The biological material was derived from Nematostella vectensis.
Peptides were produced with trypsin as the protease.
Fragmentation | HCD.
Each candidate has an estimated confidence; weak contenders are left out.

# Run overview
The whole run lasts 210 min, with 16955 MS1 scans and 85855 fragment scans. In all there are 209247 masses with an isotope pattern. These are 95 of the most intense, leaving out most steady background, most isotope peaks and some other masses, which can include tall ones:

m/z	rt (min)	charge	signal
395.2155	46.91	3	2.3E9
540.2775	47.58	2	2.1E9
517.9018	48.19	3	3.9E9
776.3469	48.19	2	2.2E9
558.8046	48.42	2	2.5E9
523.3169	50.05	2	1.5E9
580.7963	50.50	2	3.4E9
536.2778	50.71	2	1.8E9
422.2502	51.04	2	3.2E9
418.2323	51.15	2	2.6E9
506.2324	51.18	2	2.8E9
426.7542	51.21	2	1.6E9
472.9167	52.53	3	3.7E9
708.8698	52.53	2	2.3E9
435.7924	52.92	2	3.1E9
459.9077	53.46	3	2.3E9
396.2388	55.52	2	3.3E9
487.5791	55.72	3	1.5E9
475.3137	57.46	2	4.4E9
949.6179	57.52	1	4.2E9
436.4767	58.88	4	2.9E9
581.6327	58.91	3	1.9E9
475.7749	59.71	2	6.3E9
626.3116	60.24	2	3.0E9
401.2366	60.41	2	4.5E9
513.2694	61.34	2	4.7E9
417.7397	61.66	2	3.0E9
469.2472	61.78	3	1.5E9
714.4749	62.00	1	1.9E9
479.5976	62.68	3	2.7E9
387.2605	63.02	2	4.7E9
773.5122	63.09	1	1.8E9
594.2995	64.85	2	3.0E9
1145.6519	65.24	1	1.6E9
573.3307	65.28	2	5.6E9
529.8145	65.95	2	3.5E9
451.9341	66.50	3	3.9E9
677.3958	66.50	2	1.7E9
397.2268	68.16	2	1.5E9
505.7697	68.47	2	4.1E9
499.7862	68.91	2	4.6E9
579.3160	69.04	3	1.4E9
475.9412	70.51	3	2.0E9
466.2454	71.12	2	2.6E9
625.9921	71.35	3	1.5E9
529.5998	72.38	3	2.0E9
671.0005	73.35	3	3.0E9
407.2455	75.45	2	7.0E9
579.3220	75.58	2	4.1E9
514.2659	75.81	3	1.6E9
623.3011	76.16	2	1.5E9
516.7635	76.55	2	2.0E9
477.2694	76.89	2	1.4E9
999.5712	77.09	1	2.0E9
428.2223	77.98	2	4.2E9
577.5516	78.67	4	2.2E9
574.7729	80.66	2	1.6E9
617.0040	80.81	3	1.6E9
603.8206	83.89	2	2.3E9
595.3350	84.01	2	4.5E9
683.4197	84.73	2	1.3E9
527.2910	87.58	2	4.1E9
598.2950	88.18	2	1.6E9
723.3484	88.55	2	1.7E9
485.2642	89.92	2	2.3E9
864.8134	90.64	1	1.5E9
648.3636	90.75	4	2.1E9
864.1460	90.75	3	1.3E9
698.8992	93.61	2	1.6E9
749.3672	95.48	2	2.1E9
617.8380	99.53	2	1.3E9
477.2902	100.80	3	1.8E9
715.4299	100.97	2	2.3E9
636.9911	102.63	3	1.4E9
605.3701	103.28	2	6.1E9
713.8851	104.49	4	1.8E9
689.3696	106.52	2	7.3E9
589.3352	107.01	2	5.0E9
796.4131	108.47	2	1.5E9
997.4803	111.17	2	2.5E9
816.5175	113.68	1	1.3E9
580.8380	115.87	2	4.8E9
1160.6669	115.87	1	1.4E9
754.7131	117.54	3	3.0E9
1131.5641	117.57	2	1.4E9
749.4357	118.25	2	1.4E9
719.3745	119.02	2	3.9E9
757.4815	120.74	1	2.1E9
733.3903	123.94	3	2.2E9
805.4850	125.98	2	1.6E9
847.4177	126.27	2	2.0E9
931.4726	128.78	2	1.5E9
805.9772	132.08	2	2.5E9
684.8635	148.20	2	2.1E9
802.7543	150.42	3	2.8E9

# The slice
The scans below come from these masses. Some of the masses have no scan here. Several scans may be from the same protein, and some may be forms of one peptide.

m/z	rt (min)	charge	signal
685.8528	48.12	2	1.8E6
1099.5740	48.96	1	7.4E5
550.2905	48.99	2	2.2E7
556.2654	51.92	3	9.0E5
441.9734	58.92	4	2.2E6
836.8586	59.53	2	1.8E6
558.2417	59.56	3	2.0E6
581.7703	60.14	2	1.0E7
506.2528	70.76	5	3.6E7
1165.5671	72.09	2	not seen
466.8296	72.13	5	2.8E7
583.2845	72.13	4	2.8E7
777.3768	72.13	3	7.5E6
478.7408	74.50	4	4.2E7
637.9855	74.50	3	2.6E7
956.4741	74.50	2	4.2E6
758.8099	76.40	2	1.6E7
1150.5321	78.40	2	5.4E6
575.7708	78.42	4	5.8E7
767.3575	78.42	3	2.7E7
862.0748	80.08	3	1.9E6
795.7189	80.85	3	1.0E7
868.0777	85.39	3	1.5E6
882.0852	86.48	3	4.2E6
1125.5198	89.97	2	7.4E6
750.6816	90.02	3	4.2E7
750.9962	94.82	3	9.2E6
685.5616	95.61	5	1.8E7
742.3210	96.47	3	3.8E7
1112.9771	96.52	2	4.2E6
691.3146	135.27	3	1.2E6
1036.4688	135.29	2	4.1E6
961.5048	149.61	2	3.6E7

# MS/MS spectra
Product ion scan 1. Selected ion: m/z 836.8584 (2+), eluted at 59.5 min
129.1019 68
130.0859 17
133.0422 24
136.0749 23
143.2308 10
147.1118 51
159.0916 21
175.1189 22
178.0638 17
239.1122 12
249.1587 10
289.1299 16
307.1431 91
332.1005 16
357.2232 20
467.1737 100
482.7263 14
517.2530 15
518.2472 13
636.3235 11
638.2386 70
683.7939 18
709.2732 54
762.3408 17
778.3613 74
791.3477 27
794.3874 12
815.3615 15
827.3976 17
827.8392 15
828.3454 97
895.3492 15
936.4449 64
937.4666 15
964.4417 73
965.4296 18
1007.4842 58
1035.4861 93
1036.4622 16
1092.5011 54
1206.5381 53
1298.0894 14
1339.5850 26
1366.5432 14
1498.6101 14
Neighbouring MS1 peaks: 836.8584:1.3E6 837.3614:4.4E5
Candidate: RTVC(+57.02)FNWAGNC(+57.02)C(+57.02)K
Match probability: 99%
Lower-ranked matches: none
Peak identities: y1 = 147.11, y2 = 307.14, y3 = 467.17, y5 = 638.24, y6 = 709.27, y7 = 895.35, b3 = 357.22, b4 = 517.25, b6 = 778.36, b7 = 964.44, b7^2 = 482.73, b8 = 1035.49, b8^2 = 518.25, b9 = 1092.50, b10 = 1206.54, b11^2 = 683.79, y1-H2O = 129.10, y1-NH3 = 130.09, y2-H2O = 289.13, y12-H2O = 1498.61, a7 = 936.44, a8 = 1007.48, precursor-H2O^2 = 827.84, precursor-NH3^2 = 828.35, internal-GNC(+57.02) = 332.10, imm(C(cam)) = 133.04, imm(W) = 159.09

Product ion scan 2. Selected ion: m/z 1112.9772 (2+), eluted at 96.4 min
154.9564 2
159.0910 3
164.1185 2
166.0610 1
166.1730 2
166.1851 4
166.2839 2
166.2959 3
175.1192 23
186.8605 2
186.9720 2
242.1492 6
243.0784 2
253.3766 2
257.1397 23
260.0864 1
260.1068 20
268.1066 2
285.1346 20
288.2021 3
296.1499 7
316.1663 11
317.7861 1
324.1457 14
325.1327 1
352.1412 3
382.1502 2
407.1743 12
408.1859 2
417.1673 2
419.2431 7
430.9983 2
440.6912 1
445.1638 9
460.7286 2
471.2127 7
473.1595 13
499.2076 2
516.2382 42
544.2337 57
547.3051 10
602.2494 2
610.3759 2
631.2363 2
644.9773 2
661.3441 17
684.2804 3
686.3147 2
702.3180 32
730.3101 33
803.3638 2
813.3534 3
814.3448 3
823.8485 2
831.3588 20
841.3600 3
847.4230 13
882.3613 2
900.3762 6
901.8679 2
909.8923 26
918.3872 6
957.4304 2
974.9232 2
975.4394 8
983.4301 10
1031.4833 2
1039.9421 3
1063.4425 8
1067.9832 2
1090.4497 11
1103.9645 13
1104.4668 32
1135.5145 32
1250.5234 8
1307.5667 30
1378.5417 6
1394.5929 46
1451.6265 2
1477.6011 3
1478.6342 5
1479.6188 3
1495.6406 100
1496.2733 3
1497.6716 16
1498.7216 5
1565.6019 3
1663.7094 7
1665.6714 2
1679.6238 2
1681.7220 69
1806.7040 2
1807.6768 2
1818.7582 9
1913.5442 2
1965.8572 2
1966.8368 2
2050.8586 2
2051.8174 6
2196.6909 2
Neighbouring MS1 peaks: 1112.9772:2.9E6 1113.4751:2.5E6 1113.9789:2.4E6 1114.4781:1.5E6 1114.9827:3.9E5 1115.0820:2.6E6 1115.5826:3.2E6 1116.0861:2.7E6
Candidate: VC(+57.02)FHWTSGDC(+57.02)QWNQMIR
Match probability: 99%
Lower-ranked matches: none
Peak identities: y1 = 175.12, y2 = 288.20, y3 = 419.24, y4 = 547.31, y5 = 661.34, y6 = 847.42, y8 = 1135.51, y9 = 1250.52, y10 = 1307.57, y11 = 1394.59, y12 = 1495.64, y13 = 1681.72, y13^2 = 841.36, y14 = 1818.76, y14^2 = 909.89, y15 = 1965.86, y15^2 = 983.43, y16^2 = 1063.44, b2 = 260.11, b3 = 407.17, b4 = 544.23, b5 = 730.31, b6 = 831.36, b7 = 918.39, b9 = 1090.45, b11 = 1378.54, b14 = 1806.70, b16 = 2050.86, y12-NH3 = 1478.63, y13-H2O = 1663.71, y15-NH3^2 = 974.92, b6-H2O = 813.35, b7-H2O = 900.38, a4 = 516.24, a5 = 702.32, a6 = 803.36, precursor-H2O^2 = 1103.96, precursor-NH3^2 = 1104.47, internal-FH-CO = 257.14, internal-SGD = 260.09, internal-FH = 285.13, internal-HW-CO = 296.15, internal-HW = 324.15, internal-C(+57.02)FH = 445.16, internal-FHW = 471.21, imm(W) = 159.09

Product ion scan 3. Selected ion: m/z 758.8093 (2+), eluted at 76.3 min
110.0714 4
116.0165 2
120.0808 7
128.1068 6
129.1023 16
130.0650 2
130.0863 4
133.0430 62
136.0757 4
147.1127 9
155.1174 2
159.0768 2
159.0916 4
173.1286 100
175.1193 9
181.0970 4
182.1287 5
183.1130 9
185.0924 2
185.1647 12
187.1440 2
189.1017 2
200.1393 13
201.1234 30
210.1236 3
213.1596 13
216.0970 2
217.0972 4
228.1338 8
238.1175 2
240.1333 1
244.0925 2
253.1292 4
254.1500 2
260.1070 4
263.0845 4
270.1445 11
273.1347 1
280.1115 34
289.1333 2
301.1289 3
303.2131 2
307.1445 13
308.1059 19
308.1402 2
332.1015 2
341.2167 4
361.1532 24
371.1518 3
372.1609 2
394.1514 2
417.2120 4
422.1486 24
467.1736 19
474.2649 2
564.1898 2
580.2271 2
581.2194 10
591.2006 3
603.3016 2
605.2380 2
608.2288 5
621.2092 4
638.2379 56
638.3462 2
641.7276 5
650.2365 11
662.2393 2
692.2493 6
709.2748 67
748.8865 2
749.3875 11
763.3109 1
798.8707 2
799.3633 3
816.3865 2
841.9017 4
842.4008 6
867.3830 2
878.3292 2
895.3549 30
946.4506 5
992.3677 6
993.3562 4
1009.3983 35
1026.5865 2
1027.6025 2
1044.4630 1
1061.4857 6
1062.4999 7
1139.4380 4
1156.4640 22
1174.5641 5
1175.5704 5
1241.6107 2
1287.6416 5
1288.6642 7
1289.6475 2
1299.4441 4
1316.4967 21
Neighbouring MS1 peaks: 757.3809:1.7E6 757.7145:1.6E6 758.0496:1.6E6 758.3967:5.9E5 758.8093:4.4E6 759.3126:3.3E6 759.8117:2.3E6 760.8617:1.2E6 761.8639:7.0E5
Against scan 1, this peptide measures about 156.10 Da lighter. The peaks in common include scan 1's y1, y2, y3, y5, y6 and y7. Shifted by that mass: that scan's b3 to 201.12 (b2 here), b4 to 361.15 (b3 here).
Candidate: TVC(+57.02)FNWAGNC(+57.02)C(+57.02)K
Match probability: 99%
Lower-ranked matches: none
Peak identities: y1 = 147.11, y2 = 307.14, y3 = 467.17, y4 = 581.22, y5 = 638.24, y6 = 709.27, y7 = 895.35, y8 = 1009.40, y9 = 1156.46, y10 = 1316.50, b2 = 201.12, b3 = 361.15, y1-H2O = 129.10, y1-NH3 = 130.09, y2-H2O = 289.13, y4-NH3 = 564.19, y5-NH3 = 621.21, y6-NH3 = 692.25, y7-NH3 = 878.33, y8-NH3 = 992.37, y9-NH3 = 1139.44, y10-NH3^2 = 650.24, b2-H2O = 183.11, b5-NH3 = 605.24, a2 = 173.13, internal-VC(+57.02) = 260.11, internal-NW-CO = 273.13, internal-C(+57.02)F-CO = 280.11, internal-NW = 301.13, internal-C(+57.02)F = 308.11, internal-GNC(+57.02) = 332.10, internal-C(+57.02)FN = 422.15, internal-C(+57.02)FNW = 608.23, imm(F) = 120.08, imm(C(cam)) = 133.04, imm(W) = 159.09

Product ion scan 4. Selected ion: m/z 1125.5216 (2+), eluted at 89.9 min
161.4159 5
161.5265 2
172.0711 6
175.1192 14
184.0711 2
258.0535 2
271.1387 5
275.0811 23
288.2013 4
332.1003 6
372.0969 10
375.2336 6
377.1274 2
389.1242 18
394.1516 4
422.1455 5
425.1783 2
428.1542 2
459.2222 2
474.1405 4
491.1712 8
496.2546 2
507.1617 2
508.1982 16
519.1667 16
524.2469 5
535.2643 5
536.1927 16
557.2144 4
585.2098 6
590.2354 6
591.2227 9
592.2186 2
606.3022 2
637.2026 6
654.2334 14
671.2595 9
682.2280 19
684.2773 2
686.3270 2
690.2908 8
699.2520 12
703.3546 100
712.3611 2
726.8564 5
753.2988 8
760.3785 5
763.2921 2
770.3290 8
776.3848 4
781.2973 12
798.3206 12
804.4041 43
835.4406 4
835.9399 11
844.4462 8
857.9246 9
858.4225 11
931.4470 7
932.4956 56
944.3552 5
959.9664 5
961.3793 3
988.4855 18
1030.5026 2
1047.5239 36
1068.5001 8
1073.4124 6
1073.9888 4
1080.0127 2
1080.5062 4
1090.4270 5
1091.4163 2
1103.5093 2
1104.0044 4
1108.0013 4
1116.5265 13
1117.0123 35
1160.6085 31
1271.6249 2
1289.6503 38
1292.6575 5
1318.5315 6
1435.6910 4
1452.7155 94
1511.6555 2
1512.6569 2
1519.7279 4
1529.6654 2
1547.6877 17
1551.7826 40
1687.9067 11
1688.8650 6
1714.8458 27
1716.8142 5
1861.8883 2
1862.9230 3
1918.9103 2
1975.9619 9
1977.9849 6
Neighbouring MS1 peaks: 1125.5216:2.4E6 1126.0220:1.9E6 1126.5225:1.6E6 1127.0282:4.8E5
Candidate: NC(+57.02)GGFYVYELDKTPAC(+57.02)SLR
Match probability: 99%
Lower-ranked matches: none
Peak identities: y1 = 175.12, y2 = 288.20, y3 = 375.23, y4 = 535.26, y5 = 606.30, y6 = 703.35, y7 = 804.40, y8 = 932.50, y9 = 1047.52, y10 = 1160.61, y11 = 1289.65, y12 = 1452.72, y12^2 = 726.86, y13 = 1551.78, y13^2 = 776.38, y14 = 1714.85, y14^2 = 857.92, y15 = 1861.89, y15^2 = 931.45, y16 = 1918.91, y16^2 = 959.97, y17 = 1975.96, y17^2 = 988.49, y18^2 = 1068.50, b2 = 275.08, b3 = 332.10, b4 = 389.12, b5 = 536.19, b6 = 699.25, b7 = 798.32, b8 = 961.38, b9 = 1090.43, b11 = 1318.53, b13 = 1547.69, y6-NH3 = 686.33, y9-NH3 = 1030.50, y11-H2O = 1271.62, y12-NH3 = 1435.69, b2-NH3 = 258.05, b4-NH3 = 372.10, b5-NH3 = 519.17, b6-NH3 = 682.23, b7-NH3 = 781.30, b8-NH3 = 944.36, b9-NH3 = 1073.41, b13-H2O = 1529.67, a5 = 508.20, a6 = 671.26, a7 = 770.33, precursor-H2O^2 = 1116.53, precursor-NH3^2 = 1117.01, internal-C(+57.02)GGF = 422.15, internal-GGFY = 425.18, y14^2 isotope = 858.42

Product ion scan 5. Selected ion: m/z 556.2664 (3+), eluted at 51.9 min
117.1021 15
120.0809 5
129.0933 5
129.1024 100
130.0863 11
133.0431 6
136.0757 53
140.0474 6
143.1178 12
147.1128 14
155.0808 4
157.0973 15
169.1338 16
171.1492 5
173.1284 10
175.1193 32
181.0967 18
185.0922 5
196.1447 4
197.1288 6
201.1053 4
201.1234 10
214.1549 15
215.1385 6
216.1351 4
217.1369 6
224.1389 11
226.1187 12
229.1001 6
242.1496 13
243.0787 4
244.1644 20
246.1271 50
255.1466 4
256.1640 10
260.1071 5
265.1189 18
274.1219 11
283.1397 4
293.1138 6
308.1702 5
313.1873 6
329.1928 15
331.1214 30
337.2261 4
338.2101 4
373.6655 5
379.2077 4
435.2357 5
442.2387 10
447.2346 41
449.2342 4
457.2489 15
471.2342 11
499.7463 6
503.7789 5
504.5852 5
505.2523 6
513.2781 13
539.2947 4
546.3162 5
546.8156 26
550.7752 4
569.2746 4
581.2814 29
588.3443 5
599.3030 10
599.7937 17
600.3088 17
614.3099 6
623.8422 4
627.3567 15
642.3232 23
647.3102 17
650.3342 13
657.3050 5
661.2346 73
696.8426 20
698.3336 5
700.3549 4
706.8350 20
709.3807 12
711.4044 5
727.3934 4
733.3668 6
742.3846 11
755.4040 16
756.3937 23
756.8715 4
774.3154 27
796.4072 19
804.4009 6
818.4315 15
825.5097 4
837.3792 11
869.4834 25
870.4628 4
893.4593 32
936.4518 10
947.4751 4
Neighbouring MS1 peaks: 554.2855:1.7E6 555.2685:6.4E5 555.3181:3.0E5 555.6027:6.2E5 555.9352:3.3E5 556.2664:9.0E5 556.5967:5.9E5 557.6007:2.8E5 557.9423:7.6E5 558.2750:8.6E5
Candidate: C(+57.02)DRNDIPSKGWYR
Match probability: 90%
Lower-ranked matches: none
Peak identities: y1 = 175.12, y4 = 581.28, y5 = 709.38, y6 = 796.41, y7 = 893.46, y7^2 = 447.23, y8^2 = 503.78, b5 = 661.23, b5^2 = 331.12, b6 = 774.32, a1 = 133.04, internal-PSK = 313.19, imm(Y) = 136.08

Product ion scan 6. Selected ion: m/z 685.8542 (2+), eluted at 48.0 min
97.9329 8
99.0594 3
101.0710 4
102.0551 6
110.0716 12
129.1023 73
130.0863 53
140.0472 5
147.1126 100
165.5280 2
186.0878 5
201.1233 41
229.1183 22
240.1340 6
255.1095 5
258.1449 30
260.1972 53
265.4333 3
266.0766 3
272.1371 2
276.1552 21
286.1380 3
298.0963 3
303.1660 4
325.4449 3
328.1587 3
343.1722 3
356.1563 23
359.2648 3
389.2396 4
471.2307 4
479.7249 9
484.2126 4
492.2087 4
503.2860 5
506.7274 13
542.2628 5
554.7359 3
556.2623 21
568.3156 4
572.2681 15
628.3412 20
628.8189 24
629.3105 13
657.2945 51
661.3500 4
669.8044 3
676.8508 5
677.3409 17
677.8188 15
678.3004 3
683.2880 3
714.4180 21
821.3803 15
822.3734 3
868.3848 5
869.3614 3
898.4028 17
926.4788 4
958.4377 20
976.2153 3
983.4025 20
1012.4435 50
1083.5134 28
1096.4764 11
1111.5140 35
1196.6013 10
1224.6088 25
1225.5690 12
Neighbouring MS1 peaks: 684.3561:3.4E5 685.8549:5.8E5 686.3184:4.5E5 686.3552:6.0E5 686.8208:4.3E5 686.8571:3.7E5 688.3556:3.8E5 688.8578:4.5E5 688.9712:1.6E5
Candidate: DRAQGEPSGNVLK
Match probability: 99%
Lower-ranked matches: none
Peak identities: y1 = 147.11, y2 = 260.20, y3 = 359.26, y7 = 714.42, y12^2 = 628.34, b2 = 272.14, b3 = 343.17, b4 = 471.23, b6 = 657.29, b9 = 898.40, b10 = 1012.44, b10^2 = 506.73, b11 = 1111.51, b11^2 = 556.26, b12 = 1224.61, y1-H2O = 129.10, y1-NH3 = 130.09, b2-NH3 = 255.11, a11 = 1083.51, a12 = 1196.60, precursor-H2O^2 = 676.85, precursor-NH3^2 = 677.34, internal-QG = 186.09, internal-PSGN = 356.16, imm(Q) = 101.07, imm(E) = 102.06

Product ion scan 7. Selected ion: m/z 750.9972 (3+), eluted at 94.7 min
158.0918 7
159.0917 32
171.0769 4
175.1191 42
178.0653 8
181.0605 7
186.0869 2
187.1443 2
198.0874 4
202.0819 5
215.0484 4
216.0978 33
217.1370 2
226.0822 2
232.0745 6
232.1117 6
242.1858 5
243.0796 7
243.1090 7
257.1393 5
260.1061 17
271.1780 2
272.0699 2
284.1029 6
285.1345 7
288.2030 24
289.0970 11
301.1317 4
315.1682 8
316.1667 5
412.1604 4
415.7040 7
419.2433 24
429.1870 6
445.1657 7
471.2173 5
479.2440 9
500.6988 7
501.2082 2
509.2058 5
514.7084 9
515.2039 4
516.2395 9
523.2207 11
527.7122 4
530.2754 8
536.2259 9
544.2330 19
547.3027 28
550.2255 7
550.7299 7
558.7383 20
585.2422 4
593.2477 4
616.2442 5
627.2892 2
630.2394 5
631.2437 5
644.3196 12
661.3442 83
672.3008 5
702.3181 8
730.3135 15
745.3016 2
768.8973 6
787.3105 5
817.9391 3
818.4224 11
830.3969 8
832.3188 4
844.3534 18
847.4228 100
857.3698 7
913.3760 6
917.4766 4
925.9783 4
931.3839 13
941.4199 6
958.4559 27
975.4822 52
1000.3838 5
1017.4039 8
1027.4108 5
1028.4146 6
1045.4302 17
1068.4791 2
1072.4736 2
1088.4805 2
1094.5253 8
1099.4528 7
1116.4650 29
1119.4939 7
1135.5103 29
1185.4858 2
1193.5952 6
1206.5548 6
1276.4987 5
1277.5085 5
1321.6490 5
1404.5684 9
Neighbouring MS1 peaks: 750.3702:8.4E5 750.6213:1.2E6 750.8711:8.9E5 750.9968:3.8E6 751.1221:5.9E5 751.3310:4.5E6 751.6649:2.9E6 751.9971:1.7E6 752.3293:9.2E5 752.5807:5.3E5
Candidate: no confident match

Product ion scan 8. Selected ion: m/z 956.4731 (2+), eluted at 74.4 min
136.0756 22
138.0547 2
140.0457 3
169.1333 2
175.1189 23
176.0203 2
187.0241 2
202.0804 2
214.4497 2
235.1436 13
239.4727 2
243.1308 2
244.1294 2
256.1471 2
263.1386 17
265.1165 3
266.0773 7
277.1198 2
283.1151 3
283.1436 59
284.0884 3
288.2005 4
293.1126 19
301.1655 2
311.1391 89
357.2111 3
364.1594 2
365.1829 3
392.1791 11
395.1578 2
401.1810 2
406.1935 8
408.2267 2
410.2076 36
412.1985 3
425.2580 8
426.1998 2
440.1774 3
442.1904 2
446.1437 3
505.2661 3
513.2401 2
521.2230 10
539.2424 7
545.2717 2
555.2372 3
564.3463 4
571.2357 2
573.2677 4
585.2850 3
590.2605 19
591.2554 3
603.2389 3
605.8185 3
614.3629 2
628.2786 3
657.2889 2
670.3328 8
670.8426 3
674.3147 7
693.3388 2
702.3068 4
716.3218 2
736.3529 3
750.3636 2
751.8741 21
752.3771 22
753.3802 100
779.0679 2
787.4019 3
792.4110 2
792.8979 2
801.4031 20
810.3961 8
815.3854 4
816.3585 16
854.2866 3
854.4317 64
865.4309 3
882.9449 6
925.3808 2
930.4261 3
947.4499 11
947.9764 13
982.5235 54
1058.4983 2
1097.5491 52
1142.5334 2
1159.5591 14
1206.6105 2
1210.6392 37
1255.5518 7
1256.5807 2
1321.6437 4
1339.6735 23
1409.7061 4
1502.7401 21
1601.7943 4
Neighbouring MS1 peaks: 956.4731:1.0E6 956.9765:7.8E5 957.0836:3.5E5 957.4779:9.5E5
Candidate: FYVYELDKTPAC(+57.02)HLR
Match probability: 99%
Lower-ranked matches: none
Peak identities: y1 = 175.12, y2 = 288.20, y3 = 425.26, y4 = 585.29, y6 = 753.38, y7 = 854.43, y8 = 982.52, y9 = 1097.55, y10 = 1210.64, y10^2 = 605.82, y11 = 1339.67, y11^2 = 670.33, y12 = 1502.74, y12^2 = 751.87, y13 = 1601.79, y13^2 = 801.40, y14^2 = 882.94, b2 = 311.14, b3 = 410.21, b4 = 573.27, b5 = 702.31, b6 = 815.39, b7 = 930.43, b8 = 1058.50, b9 = 1159.56, y6-NH3 = 736.35, y11-H2O = 1321.64, y13-H2O^2 = 792.41, y13-NH3^2 = 792.90, b9-NH3 = 1142.53, a2 = 283.14, a4 = 545.27, a5 = 674.31, a6 = 787.40, precursor-NH3^2 = 947.98, internal-YV-CO = 235.14, internal-EL = 243.13, internal-DK = 244.13, internal-YV = 263.14, internal-YE-CO = 265.12, internal-YE = 293.11, internal-LDK = 357.21, internal-VYE = 392.18, internal-YEL = 406.19, internal-YVY = 426.20, internal-VYEL = 505.27, internal-YELD = 521.22, imm(Y) = 136.08, y12^2 isotope = 752.38

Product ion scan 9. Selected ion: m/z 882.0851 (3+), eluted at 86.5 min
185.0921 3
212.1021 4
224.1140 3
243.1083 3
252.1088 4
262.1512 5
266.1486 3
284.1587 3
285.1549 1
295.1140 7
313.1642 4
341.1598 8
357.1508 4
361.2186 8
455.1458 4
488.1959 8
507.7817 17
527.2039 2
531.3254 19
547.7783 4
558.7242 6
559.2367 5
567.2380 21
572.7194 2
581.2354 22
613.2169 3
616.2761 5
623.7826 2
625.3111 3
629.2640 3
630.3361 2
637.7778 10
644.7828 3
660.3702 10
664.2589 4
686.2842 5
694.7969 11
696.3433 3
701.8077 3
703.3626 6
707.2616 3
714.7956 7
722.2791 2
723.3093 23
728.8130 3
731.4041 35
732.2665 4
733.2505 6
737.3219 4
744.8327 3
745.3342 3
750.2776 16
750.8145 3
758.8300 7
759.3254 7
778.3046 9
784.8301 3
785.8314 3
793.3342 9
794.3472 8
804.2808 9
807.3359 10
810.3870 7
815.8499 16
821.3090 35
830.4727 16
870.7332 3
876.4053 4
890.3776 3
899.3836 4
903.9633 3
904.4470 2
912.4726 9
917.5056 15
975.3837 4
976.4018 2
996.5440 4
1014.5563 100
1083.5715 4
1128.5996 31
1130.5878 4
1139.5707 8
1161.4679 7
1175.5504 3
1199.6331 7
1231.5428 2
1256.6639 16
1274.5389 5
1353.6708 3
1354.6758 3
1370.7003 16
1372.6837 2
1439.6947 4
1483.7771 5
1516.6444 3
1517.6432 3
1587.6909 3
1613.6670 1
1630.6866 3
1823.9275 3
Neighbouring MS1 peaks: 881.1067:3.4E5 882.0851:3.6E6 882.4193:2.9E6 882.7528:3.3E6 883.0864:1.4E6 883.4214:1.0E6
Candidate: (+43.01)-NHC(+57.02)GTHAPGWLNGANPSVAEGIVSR
Match probability: 85%
Lower-ranked matches: none
Peak identities: y2 = 262.15, y3 = 361.22, y5 = 531.33, y6 = 660.37, y7 = 731.40, y8 = 830.47, y9 = 917.51, y10 = 1014.56, y10^2 = 507.78, y11 = 1128.60, y12 = 1199.63, y13 = 1256.66, y14 = 1370.70, y15 = 1483.78, y18 = 1823.93, y18^2 = 912.47, b2 = 295.11, b3 = 455.15, b5 = 613.22, b6 = 750.28, b7 = 821.31, b9 = 975.38, b9^2 = 488.20, b10 = 1161.47, b10^2 = 581.24, b11 = 1274.54, b11^2 = 637.78, b12^2 = 694.80, b13^2 = 723.31, b14 = 1516.64, b14^2 = 758.83, b15 = 1630.69, b15^2 = 815.85, y10-H2O = 996.54, y14-NH3 = 1353.67, y18-NH3^2 = 903.96, b6-H2O = 732.27, b6-NH3 = 733.25, b7-NH3 = 804.28, b10-NH3^2 = 572.72, b11-NH3^2 = 629.26, b12-NH3^2 = 686.28, b13-NH3^2 = 714.80, b15-NH3 = 1613.67, b15-NH3^2 = 807.34, b17-NH3^2 = 899.38, a6 = 722.28, precursor-NH3^3 = 876.41, internal-PS = 185.09, internal-NP = 212.10, internal-NGA = 243.11, internal-PSV-H2O = 266.15, internal-PSV = 284.16, internal-LNG = 285.15, internal-PGW = 341.16, internal-NGAN = 357.15, internal-PGWLNG = 625.31, b14^2 isotope = 759.33, y14-NH3 isotope = 1354.68, b14 isotope = 1517.64

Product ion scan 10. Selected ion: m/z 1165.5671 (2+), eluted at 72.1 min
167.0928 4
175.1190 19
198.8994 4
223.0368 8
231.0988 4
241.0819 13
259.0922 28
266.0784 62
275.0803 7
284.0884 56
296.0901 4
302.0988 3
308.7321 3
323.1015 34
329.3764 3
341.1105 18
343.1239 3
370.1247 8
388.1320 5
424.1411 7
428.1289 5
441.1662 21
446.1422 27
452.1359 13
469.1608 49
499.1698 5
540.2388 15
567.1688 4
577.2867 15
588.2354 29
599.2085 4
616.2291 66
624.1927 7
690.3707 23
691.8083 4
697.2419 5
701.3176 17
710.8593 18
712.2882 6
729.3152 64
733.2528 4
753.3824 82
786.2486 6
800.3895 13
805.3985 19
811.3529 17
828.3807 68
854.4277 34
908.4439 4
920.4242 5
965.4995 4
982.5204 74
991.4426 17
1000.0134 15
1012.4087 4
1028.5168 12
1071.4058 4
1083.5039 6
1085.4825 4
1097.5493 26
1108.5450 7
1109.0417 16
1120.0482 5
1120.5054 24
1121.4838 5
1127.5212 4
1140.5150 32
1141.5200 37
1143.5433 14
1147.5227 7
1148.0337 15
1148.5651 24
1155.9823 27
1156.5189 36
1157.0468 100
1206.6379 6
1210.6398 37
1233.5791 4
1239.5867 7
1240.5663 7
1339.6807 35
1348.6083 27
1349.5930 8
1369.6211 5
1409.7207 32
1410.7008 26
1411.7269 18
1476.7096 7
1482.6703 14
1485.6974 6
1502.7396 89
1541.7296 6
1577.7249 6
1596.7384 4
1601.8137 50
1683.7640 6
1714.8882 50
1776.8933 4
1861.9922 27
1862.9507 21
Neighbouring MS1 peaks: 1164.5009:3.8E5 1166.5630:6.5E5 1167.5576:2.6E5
Candidate: NC(+57.02)GHFLVYELDKTPAC(+57.02)HLR
Match probability: 99%
Lower-ranked matches: none
Peak identities: y1 = 175.12, y6 = 753.38, y7 = 854.43, y8 = 982.52, y9 = 1097.55, y10 = 1210.64, y11 = 1339.68, y12 = 1502.74, y13 = 1601.81, y14 = 1714.89, y15 = 1861.99, y16^2 = 1000.01, y17^2 = 1028.52, y18^2 = 1108.55, b2 = 275.08, b4 = 469.16, b5 = 616.23, b6 = 729.32, b7 = 828.38, b8 = 991.44, b9 = 1120.51, b10 = 1233.58, b11 = 1348.61, b12 = 1476.71, b13 = 1577.72, y8-NH3 = 965.50, y12-NH3 = 1485.70, b4-NH3 = 452.14, b5-NH3 = 599.21, b6-NH3 = 712.29, b7-NH3 = 811.35, a4 = 441.17, a5 = 588.24, a6 = 701.32, a7 = 800.39, precursor-NH3^2 = 1157.05, y18^2 isotope = 1109.04

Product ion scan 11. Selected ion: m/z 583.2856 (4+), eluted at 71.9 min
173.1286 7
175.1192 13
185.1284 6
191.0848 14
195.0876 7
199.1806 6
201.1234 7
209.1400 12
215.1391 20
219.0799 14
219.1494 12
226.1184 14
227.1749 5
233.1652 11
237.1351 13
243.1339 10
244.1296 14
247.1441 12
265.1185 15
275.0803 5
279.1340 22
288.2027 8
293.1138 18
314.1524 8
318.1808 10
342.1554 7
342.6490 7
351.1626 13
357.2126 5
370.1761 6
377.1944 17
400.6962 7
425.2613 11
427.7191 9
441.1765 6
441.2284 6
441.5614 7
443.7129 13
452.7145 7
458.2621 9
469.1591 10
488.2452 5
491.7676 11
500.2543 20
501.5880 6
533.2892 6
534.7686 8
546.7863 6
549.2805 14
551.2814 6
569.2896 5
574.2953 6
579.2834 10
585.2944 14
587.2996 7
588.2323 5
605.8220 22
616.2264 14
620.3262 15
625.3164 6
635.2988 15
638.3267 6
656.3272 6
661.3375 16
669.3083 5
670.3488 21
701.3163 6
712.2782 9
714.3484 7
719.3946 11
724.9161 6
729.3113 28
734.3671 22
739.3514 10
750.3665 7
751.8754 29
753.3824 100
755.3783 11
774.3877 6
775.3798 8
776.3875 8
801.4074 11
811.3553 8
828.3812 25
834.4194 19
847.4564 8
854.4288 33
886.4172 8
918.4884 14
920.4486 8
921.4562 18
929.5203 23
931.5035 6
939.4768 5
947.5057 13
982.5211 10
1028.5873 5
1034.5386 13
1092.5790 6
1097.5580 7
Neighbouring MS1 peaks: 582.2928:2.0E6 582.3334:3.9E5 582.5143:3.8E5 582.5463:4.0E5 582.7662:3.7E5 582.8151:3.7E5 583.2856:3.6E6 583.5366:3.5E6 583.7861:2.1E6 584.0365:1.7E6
The same neutral mass as scan 10, at another charge and at about the same time. The peaks in common include scan 10's b5, b6, b7, y1, y6, y7, y8 and y9.
Candidate: NC(+57.02)GHFLVYELDKTPAC(+57.02)HLR
Match probability: 99%
Lower-ranked matches: none
Peak identities: y1 = 175.12, y2 = 288.20, y3 = 425.26, y4 = 585.29, y5 = 656.33, y6 = 753.38, y6^2 = 377.19, y7 = 854.43, y7^2 = 427.72, y8 = 982.52, y8^2 = 491.77, y9 = 1097.56, y9^2 = 549.28, y10^2 = 605.82, y11^2 = 670.35, y12^2 = 751.88, y12^3 = 501.59, y13^2 = 801.41, y18^3 = 739.35, b2 = 275.08, b4 = 469.16, b5 = 616.23, b6 = 729.31, b7 = 828.38, y11-H2O^2 = 661.34, b6-NH3 = 712.28, b7-NH3 = 811.36, a5 = 588.23, a6 = 701.32, internal-GHF = 342.16, internal-LDK = 357.21, internal-LDKT = 458.26

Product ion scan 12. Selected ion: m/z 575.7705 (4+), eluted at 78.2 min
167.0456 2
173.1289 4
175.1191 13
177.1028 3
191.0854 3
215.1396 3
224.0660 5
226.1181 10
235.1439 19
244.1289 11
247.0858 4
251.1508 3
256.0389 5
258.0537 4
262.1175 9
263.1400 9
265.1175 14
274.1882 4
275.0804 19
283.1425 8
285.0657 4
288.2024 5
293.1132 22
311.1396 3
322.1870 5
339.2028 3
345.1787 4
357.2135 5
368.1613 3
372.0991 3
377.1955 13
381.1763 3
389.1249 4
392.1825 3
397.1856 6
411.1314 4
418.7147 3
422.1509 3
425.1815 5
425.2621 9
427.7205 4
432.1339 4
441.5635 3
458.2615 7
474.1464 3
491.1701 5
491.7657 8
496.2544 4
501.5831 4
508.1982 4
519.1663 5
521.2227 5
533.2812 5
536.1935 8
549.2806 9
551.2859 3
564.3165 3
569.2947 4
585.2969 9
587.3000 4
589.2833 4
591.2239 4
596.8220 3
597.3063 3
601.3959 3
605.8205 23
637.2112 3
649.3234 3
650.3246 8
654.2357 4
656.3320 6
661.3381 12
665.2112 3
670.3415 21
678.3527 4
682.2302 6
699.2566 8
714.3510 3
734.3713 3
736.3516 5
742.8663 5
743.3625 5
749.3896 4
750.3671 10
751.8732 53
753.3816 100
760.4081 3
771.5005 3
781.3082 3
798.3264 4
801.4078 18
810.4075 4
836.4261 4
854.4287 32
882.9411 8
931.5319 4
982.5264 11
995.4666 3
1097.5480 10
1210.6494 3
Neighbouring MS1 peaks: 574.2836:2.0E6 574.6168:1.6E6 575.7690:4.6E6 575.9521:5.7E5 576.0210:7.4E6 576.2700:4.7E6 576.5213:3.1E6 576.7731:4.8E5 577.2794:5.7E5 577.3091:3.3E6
Compared with scan 8, this peptide measures about 388.12 Da heavier. Recurring here: scan 8's y8, y9, y10, y10^2, y11^2, y12^2, y13^2 and y14^2. Shifted by that mass: that scan's b2 to 699.26 (b6 here), b3 to 798.33 (b7 here).
Candidate: NC(+57.02)GGFYVYELDKTPAC(+57.02)HLR
Match probability: 99%
Lower-ranked matches: none
Peak identities: y1 = 175.12, y2 = 288.20, y3 = 425.26, y4 = 585.30, y5 = 656.33, y6 = 753.38, y6^2 = 377.20, y7 = 854.43, y7^2 = 427.72, y8 = 982.53, y8^2 = 491.77, y9 = 1097.55, y9^2 = 549.28, y10 = 1210.65, y10^2 = 605.82, y11^2 = 670.34, y12^2 = 751.87, y12^3 = 501.58, y13^2 = 801.41, y14^2 = 882.94, b2 = 275.08, b4 = 389.12, b5 = 536.19, b6 = 699.26, b7 = 798.33, y6-NH3 = 736.35, y7-H2O = 836.43, y7-H2O^2 = 418.71, y10-H2O^2 = 596.82, y10-NH3^2 = 597.31, y11-H2O^2 = 661.34, y12-H2O^2 = 742.87, y12-NH3^2 = 743.36, b2-NH3 = 258.05, b4-NH3 = 372.10, b5-NH3 = 519.17, b6-NH3 = 682.23, b7-NH3 = 781.31, a2 = 247.09, a5 = 508.20, internal-YV-CO = 235.14, internal-DK = 244.13, internal-HL = 251.15, internal-GGF = 262.12, internal-YV = 263.14, internal-YE-CO = 265.12, internal-FY-CO = 283.14, internal-YE = 293.11, internal-FY = 311.14, internal-DKT = 345.18, internal-LDK = 357.21, internal-GFY = 368.16, internal-VYE = 392.18, internal-C(+57.02)GGF = 422.15, internal-GGFY = 425.18, internal-LDKT = 458.26, internal-YELD = 521.22

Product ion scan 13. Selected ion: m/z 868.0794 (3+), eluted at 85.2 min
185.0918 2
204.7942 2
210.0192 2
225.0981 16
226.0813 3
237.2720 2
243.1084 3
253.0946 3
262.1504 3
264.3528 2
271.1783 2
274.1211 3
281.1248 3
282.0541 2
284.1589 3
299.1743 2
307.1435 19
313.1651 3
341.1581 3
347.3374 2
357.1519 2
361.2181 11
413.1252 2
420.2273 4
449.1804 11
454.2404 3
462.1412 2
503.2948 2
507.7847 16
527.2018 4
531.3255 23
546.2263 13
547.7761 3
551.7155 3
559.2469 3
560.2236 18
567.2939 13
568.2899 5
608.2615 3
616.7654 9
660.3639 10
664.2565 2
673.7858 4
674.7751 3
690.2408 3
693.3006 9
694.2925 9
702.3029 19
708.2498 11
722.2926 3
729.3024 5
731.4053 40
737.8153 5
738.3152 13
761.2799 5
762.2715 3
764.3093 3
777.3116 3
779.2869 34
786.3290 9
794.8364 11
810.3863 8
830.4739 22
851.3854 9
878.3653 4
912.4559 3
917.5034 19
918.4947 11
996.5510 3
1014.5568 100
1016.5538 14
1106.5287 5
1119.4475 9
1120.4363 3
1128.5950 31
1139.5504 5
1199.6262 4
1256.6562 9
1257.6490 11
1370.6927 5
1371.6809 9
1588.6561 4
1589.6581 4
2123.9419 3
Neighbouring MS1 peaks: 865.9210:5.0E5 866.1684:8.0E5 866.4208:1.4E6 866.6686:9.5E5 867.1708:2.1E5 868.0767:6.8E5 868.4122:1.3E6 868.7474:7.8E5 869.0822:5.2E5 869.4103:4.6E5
Compared with scan 9, the neutral mass is about 42.02 Da lighter. Shared peaks include scan 9's y9, y10, y10^2, y11, y12, y13, y14 and y18^2. Moved by the same mass: that scan's b2 to 253.09, b3 to 413.13, b6 to 708.25, b7 to 779.29, b10 to 1119.45.
Candidate: N(+0.98)HC(+57.02)GTHAPGWLNGANPSVAEGIVSR
Match probability: 98%
Lower-ranked matches: none
Peak identities: y2 = 262.15, y3 = 361.22, y5 = 531.33, y6 = 660.36, y7 = 731.41, y8 = 830.47, y9 = 917.50, y10 = 1014.56, y10^2 = 507.78, y11 = 1128.60, y12 = 1199.63, y13 = 1256.66, y14 = 1370.69, y18^2 = 912.46, b2 = 253.09, b3 = 413.13, b6 = 708.25, b7 = 779.29, b10 = 1119.45, b10^2 = 560.22, b11^2 = 616.77, b12^2 = 673.79, b13^2 = 702.30, b14^2 = 737.82, b15 = 1588.66, b15^2 = 794.84, y10-H2O = 996.55, b6-H2O = 690.24, b7-H2O = 761.28, b7-NH3 = 762.27, b10-NH3^2 = 551.72, b11-NH3^2 = 608.26, b13-H2O^2 = 693.30, b14-NH3^2 = 729.30, b15-NH3^2 = 786.33, b17-NH3^2 = 878.37, a2 = 225.10, internal-PS = 185.09, internal-NGA = 243.11, internal-PSV = 284.16, internal-PGW = 341.16, internal-NGAN = 357.15, internal-PGWL = 454.24, internal-PGWLN = 568.29, y13 isotope = 1257.65, b15 isotope = 1589.66

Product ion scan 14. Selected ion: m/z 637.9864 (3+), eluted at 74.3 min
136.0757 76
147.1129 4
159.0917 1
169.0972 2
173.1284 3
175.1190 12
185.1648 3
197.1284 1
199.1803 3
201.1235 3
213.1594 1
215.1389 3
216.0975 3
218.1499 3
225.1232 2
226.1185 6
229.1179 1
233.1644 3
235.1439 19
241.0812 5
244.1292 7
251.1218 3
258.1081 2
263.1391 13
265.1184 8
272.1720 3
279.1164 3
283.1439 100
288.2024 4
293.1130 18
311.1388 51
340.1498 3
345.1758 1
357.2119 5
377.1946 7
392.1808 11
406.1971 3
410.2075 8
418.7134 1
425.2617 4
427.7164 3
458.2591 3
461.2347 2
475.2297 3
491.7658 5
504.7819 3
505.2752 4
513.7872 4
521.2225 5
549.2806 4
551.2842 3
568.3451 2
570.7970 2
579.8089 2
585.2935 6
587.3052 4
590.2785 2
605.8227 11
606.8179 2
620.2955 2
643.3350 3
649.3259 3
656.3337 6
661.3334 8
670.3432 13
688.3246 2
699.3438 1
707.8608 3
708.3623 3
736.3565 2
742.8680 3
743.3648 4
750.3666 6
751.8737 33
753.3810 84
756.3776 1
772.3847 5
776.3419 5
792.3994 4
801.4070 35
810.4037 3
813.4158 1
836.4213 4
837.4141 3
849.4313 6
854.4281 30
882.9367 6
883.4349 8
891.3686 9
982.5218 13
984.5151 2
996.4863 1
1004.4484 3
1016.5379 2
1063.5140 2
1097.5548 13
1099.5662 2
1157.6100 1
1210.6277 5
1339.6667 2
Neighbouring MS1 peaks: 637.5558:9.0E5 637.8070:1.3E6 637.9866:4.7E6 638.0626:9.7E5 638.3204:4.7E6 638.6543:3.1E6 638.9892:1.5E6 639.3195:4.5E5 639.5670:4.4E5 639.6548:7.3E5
Same neutral mass as scan 8, in a different charge state and at about the same time. Recurring here: that scan's y9, y10, y10^2, y11, y11^2, y12^2, y13^2 and y14^2.
Candidate: FYVYELDKTPAC(+57.02)HLR
Match probability: 99%
Lower-ranked matches: none
Peak identities: y1 = 175.12, y2 = 288.20, y3 = 425.26, y4 = 585.29, y5 = 656.33, y6 = 753.38, y6^2 = 377.19, y7 = 854.43, y7^2 = 427.72, y8 = 982.52, y8^2 = 491.77, y9 = 1097.55, y9^2 = 549.28, y10 = 1210.63, y10^2 = 605.82, y11 = 1339.67, y11^2 = 670.34, y12^2 = 751.87, y13^2 = 801.41, y14^2 = 882.94, b2 = 311.14, b3 = 410.21, y6-NH3 = 736.36, y7-H2O = 836.42, y7-H2O^2 = 418.71, y11-H2O^2 = 661.33, y12-H2O^2 = 742.87, y12-NH3^2 = 743.36, y13-H2O^2 = 792.40, b10-NH3^2 = 620.30, a2 = 283.14, internal-PA = 169.10, internal-LD-CO = 201.12, internal-LD = 229.12, internal-YV-CO = 235.14, internal-DK = 244.13, internal-YV = 263.14, internal-YE-CO = 265.12, internal-YE = 293.11, internal-DKT = 345.18, internal-LDK = 357.21, internal-VYE = 392.18, internal-YEL = 406.20, internal-LDKT = 458.26, internal-YELD = 521.22, imm(Y) = 136.08, y14^2 isotope = 883.43

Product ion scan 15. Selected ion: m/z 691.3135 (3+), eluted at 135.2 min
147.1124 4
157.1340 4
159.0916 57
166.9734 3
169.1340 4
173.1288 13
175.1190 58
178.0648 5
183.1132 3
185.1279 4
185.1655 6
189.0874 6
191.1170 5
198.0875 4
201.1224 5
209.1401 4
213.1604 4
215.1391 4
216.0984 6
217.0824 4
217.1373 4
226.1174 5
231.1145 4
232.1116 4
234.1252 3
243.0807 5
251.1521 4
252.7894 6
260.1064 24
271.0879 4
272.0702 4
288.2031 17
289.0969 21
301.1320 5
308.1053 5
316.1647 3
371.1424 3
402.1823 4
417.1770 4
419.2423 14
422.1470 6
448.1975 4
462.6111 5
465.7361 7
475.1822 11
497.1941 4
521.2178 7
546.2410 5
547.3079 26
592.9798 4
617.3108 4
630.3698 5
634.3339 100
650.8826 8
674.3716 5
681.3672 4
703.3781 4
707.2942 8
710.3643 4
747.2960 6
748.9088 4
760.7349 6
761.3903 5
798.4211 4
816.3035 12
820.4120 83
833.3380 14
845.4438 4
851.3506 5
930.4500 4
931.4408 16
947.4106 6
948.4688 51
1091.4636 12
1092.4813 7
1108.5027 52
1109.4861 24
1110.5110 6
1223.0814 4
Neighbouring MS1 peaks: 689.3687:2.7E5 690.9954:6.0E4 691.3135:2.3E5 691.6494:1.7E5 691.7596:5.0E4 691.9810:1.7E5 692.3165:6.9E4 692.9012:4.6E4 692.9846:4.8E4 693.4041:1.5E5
Candidate: VC(+57.02)FNWGSIC(+57.02)QWSQMIR
Match probability: 99%
Lower-ranked matches: none
Peak identities: y1 = 175.12, y2 = 288.20, y3 = 419.24, y4 = 547.31, y5 = 634.33, y6 = 820.41, y7 = 948.47, y8 = 1108.50, b2 = 260.11, b4 = 521.22, b5 = 707.29, b7 = 851.35, y5-NH3 = 617.31, y7-NH3 = 931.44, y7-H2O^2 = 465.74, y8-NH3^2 = 546.24, b6-NH3 = 747.30, b7-H2O = 833.34, b8-NH3 = 947.41, a2 = 232.11, internal-SI-CO = 173.13, internal-SI-H2O = 183.11, internal-SQ-H2O = 198.09, internal-SI = 201.12, internal-SQ = 216.10, internal-C(+57.02)Q = 289.10, internal-NW = 301.13, internal-C(+57.02)F = 308.11, internal-IC(+57.02)Q = 402.18, internal-C(+57.02)FN = 422.15, internal-FNW = 448.20, imm(W) = 159.09

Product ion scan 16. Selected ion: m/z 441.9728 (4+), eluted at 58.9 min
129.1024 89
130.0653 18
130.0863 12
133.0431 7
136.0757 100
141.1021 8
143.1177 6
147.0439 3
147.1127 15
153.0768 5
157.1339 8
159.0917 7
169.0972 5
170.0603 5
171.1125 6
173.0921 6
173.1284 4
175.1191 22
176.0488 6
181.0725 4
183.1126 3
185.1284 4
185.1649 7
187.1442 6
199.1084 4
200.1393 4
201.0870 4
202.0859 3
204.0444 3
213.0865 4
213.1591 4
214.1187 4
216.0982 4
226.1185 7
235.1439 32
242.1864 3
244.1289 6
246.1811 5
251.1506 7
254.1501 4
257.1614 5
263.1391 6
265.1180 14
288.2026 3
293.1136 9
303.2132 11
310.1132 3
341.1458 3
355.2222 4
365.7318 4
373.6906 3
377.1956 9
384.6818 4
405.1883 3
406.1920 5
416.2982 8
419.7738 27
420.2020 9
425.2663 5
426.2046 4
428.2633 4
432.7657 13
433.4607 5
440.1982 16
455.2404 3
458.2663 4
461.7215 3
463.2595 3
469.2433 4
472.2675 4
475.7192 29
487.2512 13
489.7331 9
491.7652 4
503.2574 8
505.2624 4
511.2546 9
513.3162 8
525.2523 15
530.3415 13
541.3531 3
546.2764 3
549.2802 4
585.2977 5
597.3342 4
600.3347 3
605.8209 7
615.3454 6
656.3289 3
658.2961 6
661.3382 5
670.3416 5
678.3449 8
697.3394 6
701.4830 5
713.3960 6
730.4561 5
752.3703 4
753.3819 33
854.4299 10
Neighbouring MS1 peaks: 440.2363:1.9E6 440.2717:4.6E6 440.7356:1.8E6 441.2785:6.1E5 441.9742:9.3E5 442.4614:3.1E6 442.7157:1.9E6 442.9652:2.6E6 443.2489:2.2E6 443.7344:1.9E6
Against scan 8, the neutral mass is about 147.07 Da lighter. Recurring here: that scan's y1, y2, y3, y4, y6, y7, y10^2 and y11^2. Shifted by that mass: scan 8's b3 to 263.14 (b2 here), b4 to 426.20 (b3 here).
Candidate: YVYELDKTPAC(+57.02)HLR
Match probability: 99%
Lower-ranked matches: none
Peak identities: y1 = 175.12, y2 = 288.20, y3 = 425.27, y4 = 585.30, y5 = 656.33, y6 = 753.38, y6^2 = 377.20, y7 = 854.43, y8^2 = 491.77, y9^2 = 549.28, y10^2 = 605.82, y11^2 = 670.34, b2 = 263.14, b3 = 426.20, y11-H2O^2 = 661.34, b9-H2O^2 = 546.28, a2 = 235.14, internal-VYEL = 505.26, imm(C(cam)) = 133.04, imm(Y) = 136.08

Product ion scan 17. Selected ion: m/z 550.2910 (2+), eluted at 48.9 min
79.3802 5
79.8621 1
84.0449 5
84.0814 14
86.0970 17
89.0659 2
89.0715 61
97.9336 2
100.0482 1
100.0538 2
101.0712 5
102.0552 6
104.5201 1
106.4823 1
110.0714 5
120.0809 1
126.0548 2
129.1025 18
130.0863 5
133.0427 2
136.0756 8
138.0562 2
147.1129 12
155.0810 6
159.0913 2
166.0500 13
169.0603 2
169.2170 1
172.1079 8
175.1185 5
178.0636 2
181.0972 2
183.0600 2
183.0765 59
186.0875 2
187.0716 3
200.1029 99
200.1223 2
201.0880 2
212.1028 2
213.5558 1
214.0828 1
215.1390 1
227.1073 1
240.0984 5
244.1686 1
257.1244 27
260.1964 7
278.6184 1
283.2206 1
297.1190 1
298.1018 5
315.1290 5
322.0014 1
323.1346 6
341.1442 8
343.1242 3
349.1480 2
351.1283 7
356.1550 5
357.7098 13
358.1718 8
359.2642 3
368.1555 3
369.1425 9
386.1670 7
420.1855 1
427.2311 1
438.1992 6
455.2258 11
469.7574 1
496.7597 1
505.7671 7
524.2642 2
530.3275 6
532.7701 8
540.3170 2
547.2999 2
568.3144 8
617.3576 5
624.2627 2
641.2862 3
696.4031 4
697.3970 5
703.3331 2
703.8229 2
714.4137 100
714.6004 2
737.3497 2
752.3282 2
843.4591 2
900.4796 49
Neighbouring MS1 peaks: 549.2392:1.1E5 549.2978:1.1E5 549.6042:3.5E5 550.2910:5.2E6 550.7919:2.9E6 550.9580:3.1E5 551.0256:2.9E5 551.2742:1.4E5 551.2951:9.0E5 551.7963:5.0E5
Against scan 6, the neutral mass is about 271.13 Da lighter. Recurring here: that scan's y1, y2, y3 and y7. Moved by the same mass: that scan's b4 to 200.10 (b2 here), b6 to 386.17 (b4 here).
Candidate: AQGEPSGNVLK
Match probability: 99%
Lower-ranked matches: none
Peak identities: y1 = 147.11, y2 = 260.20, y3 = 359.26, y5 = 530.33, y6 = 617.36, y7 = 714.41, y7^2 = 357.71, y8 = 843.46, y9 = 900.48, b2 = 200.10, b3 = 257.12, b4 = 386.17, y1-H2O = 129.10, y1-NH3 = 130.09, y7-H2O = 696.40, y10-H2O^2 = 505.77, b2-NH3 = 183.08, b3-NH3 = 240.10, b4-H2O = 368.16, b4-NH3 = 369.14, a2 = 172.11, a4 = 358.17, internal-GE-H2O = 169.06, internal-QG = 186.09, internal-GE = 187.07, internal-QGE-H2O = 297.12, internal-QGE = 315.13, internal-PSGN = 356.16, internal-PSGNV = 455.23, imm(E-H2O) = 84.04, imm(K-NH3) = 84.08, imm(L/I) = 86.10, imm(Q) = 101.07, imm(E) = 102.06

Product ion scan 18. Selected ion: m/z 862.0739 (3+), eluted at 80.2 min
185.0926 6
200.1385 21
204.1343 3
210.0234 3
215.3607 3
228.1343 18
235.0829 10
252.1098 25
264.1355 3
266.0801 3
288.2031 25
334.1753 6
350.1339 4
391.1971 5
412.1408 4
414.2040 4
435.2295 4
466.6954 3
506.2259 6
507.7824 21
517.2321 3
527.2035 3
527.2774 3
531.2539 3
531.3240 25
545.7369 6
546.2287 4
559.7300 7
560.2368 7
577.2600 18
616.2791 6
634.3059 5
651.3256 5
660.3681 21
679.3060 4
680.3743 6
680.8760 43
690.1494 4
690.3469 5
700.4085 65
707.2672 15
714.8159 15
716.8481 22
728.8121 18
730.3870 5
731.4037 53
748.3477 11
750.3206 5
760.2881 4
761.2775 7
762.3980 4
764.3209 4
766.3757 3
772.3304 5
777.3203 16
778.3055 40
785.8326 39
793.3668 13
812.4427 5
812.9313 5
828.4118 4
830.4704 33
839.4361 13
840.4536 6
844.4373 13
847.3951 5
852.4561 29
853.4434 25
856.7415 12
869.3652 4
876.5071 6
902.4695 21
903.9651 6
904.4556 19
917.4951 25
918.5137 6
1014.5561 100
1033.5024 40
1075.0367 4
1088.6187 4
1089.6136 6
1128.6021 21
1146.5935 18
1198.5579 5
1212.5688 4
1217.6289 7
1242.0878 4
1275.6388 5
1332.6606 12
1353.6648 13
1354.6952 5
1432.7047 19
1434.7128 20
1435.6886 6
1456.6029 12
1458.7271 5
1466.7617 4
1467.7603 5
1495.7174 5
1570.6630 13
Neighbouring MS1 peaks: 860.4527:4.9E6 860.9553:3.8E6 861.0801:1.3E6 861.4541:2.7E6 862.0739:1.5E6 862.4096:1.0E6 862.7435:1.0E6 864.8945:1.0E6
Against scan 13, this peptide measures about 18.02 Da lighter. Recurring here: scan 13's y5, y6, y7, y8, y9, y10, y10^2 and y11. Moved by the same mass, divided by the ion's charge: scan 13's b14^2 to 728.81, b15 to 1570.66, b15^2 to 785.83.
Candidate: NHC(+57.02)GTHAPGWLN(-17.03)GANPSVAEGIVSR
Match probability: 70%
Lower-ranked matches: none
Peak identities: y5 = 531.32, y6 = 660.37, y7 = 731.40, y8 = 830.47, y9 = 917.50, y10 = 1014.56, y10^2 = 507.78, y11 = 1128.60, y14 = 1353.66, y15 = 1466.76, y18^2 = 903.97, b2 = 252.11, b3 = 412.14, b4^2 = 235.08, b6 = 707.27, b7 = 778.31, b9^2 = 466.70, b10^2 = 559.73, b11^2 = 616.28, b14 = 1456.60, b14^2 = 728.81, b15 = 1570.66, b15^2 = 785.83, b7-H2O = 760.29, b7-NH3 = 761.28, b15-NH3^2 = 777.32, b17-NH3^2 = 869.37, internal-PS = 185.09, b10^2 isotope = 560.24, y15 isotope = 1467.76

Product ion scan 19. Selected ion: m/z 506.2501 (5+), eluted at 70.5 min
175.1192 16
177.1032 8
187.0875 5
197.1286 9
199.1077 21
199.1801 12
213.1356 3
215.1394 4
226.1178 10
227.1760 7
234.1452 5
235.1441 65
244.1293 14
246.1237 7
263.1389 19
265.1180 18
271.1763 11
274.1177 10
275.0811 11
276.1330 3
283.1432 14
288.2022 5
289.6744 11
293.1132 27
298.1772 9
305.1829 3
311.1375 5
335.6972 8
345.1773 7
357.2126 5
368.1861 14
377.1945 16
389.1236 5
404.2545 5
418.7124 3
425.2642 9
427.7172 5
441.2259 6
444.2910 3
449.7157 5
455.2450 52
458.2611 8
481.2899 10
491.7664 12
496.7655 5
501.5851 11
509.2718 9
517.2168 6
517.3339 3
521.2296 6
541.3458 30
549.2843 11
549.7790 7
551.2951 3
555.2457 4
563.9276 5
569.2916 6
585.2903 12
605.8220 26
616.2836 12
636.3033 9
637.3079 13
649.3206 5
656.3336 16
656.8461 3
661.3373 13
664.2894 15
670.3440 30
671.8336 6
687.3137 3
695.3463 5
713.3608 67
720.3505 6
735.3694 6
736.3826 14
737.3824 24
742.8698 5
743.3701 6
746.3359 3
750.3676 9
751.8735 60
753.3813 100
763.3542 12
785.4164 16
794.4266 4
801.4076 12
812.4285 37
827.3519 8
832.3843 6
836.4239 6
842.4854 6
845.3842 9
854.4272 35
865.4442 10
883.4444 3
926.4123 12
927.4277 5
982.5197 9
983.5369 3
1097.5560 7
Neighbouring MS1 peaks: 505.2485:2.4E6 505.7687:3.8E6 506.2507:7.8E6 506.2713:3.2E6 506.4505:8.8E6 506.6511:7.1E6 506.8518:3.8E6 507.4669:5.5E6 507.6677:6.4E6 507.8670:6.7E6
Relative to scan 12, the neutral mass is about 227.16 Da heavier. The peaks in common include scan 12's y8^2, y9, y9^2, y10^2, y11^2, y12^2, y12^3 and y13^2. Shifted by that mass: scan 12's b4 to 616.28 (b6 here), b5 to 763.35 (b7 here), b6 to 926.41 (b8 here).
Candidate: VKNC(+57.02)GGFYVYELDKTPAC(+57.02)HLR
Match probability: 99%
Lower-ranked matches: none
Peak identities: y1 = 175.12, y2 = 288.20, y3 = 425.26, y3^2 = 213.14, y4 = 585.29, y5 = 656.33, y6 = 753.38, y6^2 = 377.19, y7 = 854.43, y7^2 = 427.72, y8 = 982.52, y8^2 = 491.77, y9 = 1097.56, y9^2 = 549.28, y10^2 = 605.82, y11^2 = 670.34, y12^2 = 751.87, y12^3 = 501.59, y13^2 = 801.41, b6 = 616.28, b7 = 763.35, b8 = 926.41, y2-NH3 = 271.18, y7-H2O = 836.42, y7-H2O^2 = 418.71, y11-H2O^2 = 661.34, y12-H2O^2 = 742.87, y12-NH3^2 = 743.37, b7-NH3 = 746.34, internal-C(+57.02)GG = 275.08, internal-DKT = 345.18, internal-LDK = 357.21, internal-NC(+57.02)GG = 389.12, internal-LDKT = 458.26, internal-YVYE = 555.25
Probable second peptide in the scan: TPVGFFQSK, charge 2, m/z 505.77; its peaks: b2 = 199.11, y2 = 234.15, b3 = 298.18, y4 = 509.27, y6 = 713.36, y7 = 812.43

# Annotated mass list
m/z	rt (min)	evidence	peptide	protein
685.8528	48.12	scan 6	DRAQGEPSGNVLK	UMOD/GP2/OIT3-like D8C domain-containing protein (A7S1S9)
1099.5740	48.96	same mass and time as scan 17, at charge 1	AQGEPSGNVLK	UMOD/GP2/OIT3-like D8C domain-containing protein (A7S1S9)
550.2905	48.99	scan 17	AQGEPSGNVLK	UMOD/GP2/OIT3-like D8C domain-containing protein (A7S1S9)
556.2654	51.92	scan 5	C(+57.02)DRNDIPSKGWYR	UMOD/GP2/OIT3-like D8C domain-containing protein (A7S1S9)
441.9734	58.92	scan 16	YVYELDKTPAC(+57.02)HLR	UMOD/GP2/OIT3-like D8C domain-containing protein (A7S1S9)
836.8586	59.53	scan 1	RTVC(+57.02)FNWAGNC(+57.02)C(+57.02)K	UMOD/GP2/OIT3-like D8C domain-containing protein (A7S1S9)
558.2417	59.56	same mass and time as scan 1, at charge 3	RTVC(+57.02)FNWAGNC(+57.02)C(+57.02)K	UMOD/GP2/OIT3-like D8C domain-containing protein (A7S1S9)
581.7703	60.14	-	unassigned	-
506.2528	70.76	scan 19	VKNC(+57.02)GGFYVYELDKTPAC(+57.02)HLR	UMOD/GP2/OIT3-like D8C domain-containing protein (A7S1S9)
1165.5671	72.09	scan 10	NC(+57.02)GHFLVYELDKTPAC(+57.02)HLR	UMOD/GP2/OIT3-like D8C domain-containing protein (A7S1S9)
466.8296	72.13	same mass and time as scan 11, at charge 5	NC(+57.02)GHFLVYELDKTPAC(+57.02)HLR	UMOD/GP2/OIT3-like D8C domain-containing protein (A7S1S9)
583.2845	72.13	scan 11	NC(+57.02)GHFLVYELDKTPAC(+57.02)HLR	UMOD/GP2/OIT3-like D8C domain-containing protein (A7S1S9)
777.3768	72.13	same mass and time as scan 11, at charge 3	NC(+57.02)GHFLVYELDKTPAC(+57.02)HLR	UMOD/GP2/OIT3-like D8C domain-containing protein (A7S1S9)
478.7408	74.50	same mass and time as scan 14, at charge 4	FYVYELDKTPAC(+57.02)HLR	UMOD/GP2/OIT3-like D8C domain-containing protein (A7S1S9)
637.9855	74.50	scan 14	FYVYELDKTPAC(+57.02)HLR	UMOD/GP2/OIT3-like D8C domain-containing protein (A7S1S9)
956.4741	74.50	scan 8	FYVYELDKTPAC(+57.02)HLR	UMOD/GP2/OIT3-like D8C domain-containing protein (A7S1S9)
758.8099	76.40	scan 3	TVC(+57.02)FNWAGNC(+57.02)C(+57.02)K	UMOD/GP2/OIT3-like D8C domain-containing protein (A7S1S9)
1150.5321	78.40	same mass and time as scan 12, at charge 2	NC(+57.02)GGFYVYELDKTPAC(+57.02)HLR	UMOD/GP2/OIT3-like D8C domain-containing protein (A7S1S9)
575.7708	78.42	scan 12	NC(+57.02)GGFYVYELDKTPAC(+57.02)HLR	UMOD/GP2/OIT3-like D8C domain-containing protein (A7S1S9)
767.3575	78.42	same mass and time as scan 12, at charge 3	NC(+57.02)GGFYVYELDKTPAC(+57.02)HLR	UMOD/GP2/OIT3-like D8C domain-containing protein (A7S1S9)
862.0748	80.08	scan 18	NHC(+57.02)GTHAPGWLN(-17.03)GANPSVAEGIVSR (uncertain)	UMOD/GP2/OIT3-like D8C domain-containing protein (A7S1S9), if the peptide is right
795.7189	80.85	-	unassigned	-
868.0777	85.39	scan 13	N(+0.98)HC(+57.02)GTHAPGWLNGANPSVAEGIVSR	UMOD/GP2/OIT3-like D8C domain-containing protein (A7S1S9)
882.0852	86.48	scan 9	(+43.01)-NHC(+57.02)GTHAPGWLNGANPSVAEGIVSR	UMOD/GP2/OIT3-like D8C domain-containing protein (A7S1S9)
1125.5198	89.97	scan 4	NC(+57.02)GGFYVYELDKTPAC(+57.02)SLR	UMOD/GP2/OIT3-like D8C domain-containing protein (A7S1S9)
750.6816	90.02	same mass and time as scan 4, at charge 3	NC(+57.02)GGFYVYELDKTPAC(+57.02)SLR	UMOD/GP2/OIT3-like D8C domain-containing protein (A7S1S9)
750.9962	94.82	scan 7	unassigned	-
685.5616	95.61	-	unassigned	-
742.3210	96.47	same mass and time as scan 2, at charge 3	VC(+57.02)FHWTSGDC(+57.02)QWNQMIR	UMOD/GP2/OIT3-like D8C domain-containing protein (A7S1S9)
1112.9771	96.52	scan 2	VC(+57.02)FHWTSGDC(+57.02)QWNQMIR	UMOD/GP2/OIT3-like D8C domain-containing protein (A7S1S9)
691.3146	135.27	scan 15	VC(+57.02)FNWGSIC(+57.02)QWSQMIR	UMOD/GP2/OIT3-like D8C domain-containing protein (A7S1S9)
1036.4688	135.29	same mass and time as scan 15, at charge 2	VC(+57.02)FNWGSIC(+57.02)QWSQMIR	UMOD/GP2/OIT3-like D8C domain-containing protein (A7S1S9)
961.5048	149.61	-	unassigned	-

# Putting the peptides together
- Scans 1, 2, 3, 4, 5, 6, 8, 9, 10, 11, 12, 13, 14, 15, 16, 17 and 19: 14 peptides of UMOD/GP2/OIT3-like D8C domain-containing protein (NEMVEDRAFT_v1g242253, A7S1S9). These scans cover residues 32-44, 74-98, 100-137, 248-263, 266-284, 330-342, 520-532 and 541-559 of its 666 residues. Scan 18 may belong here too.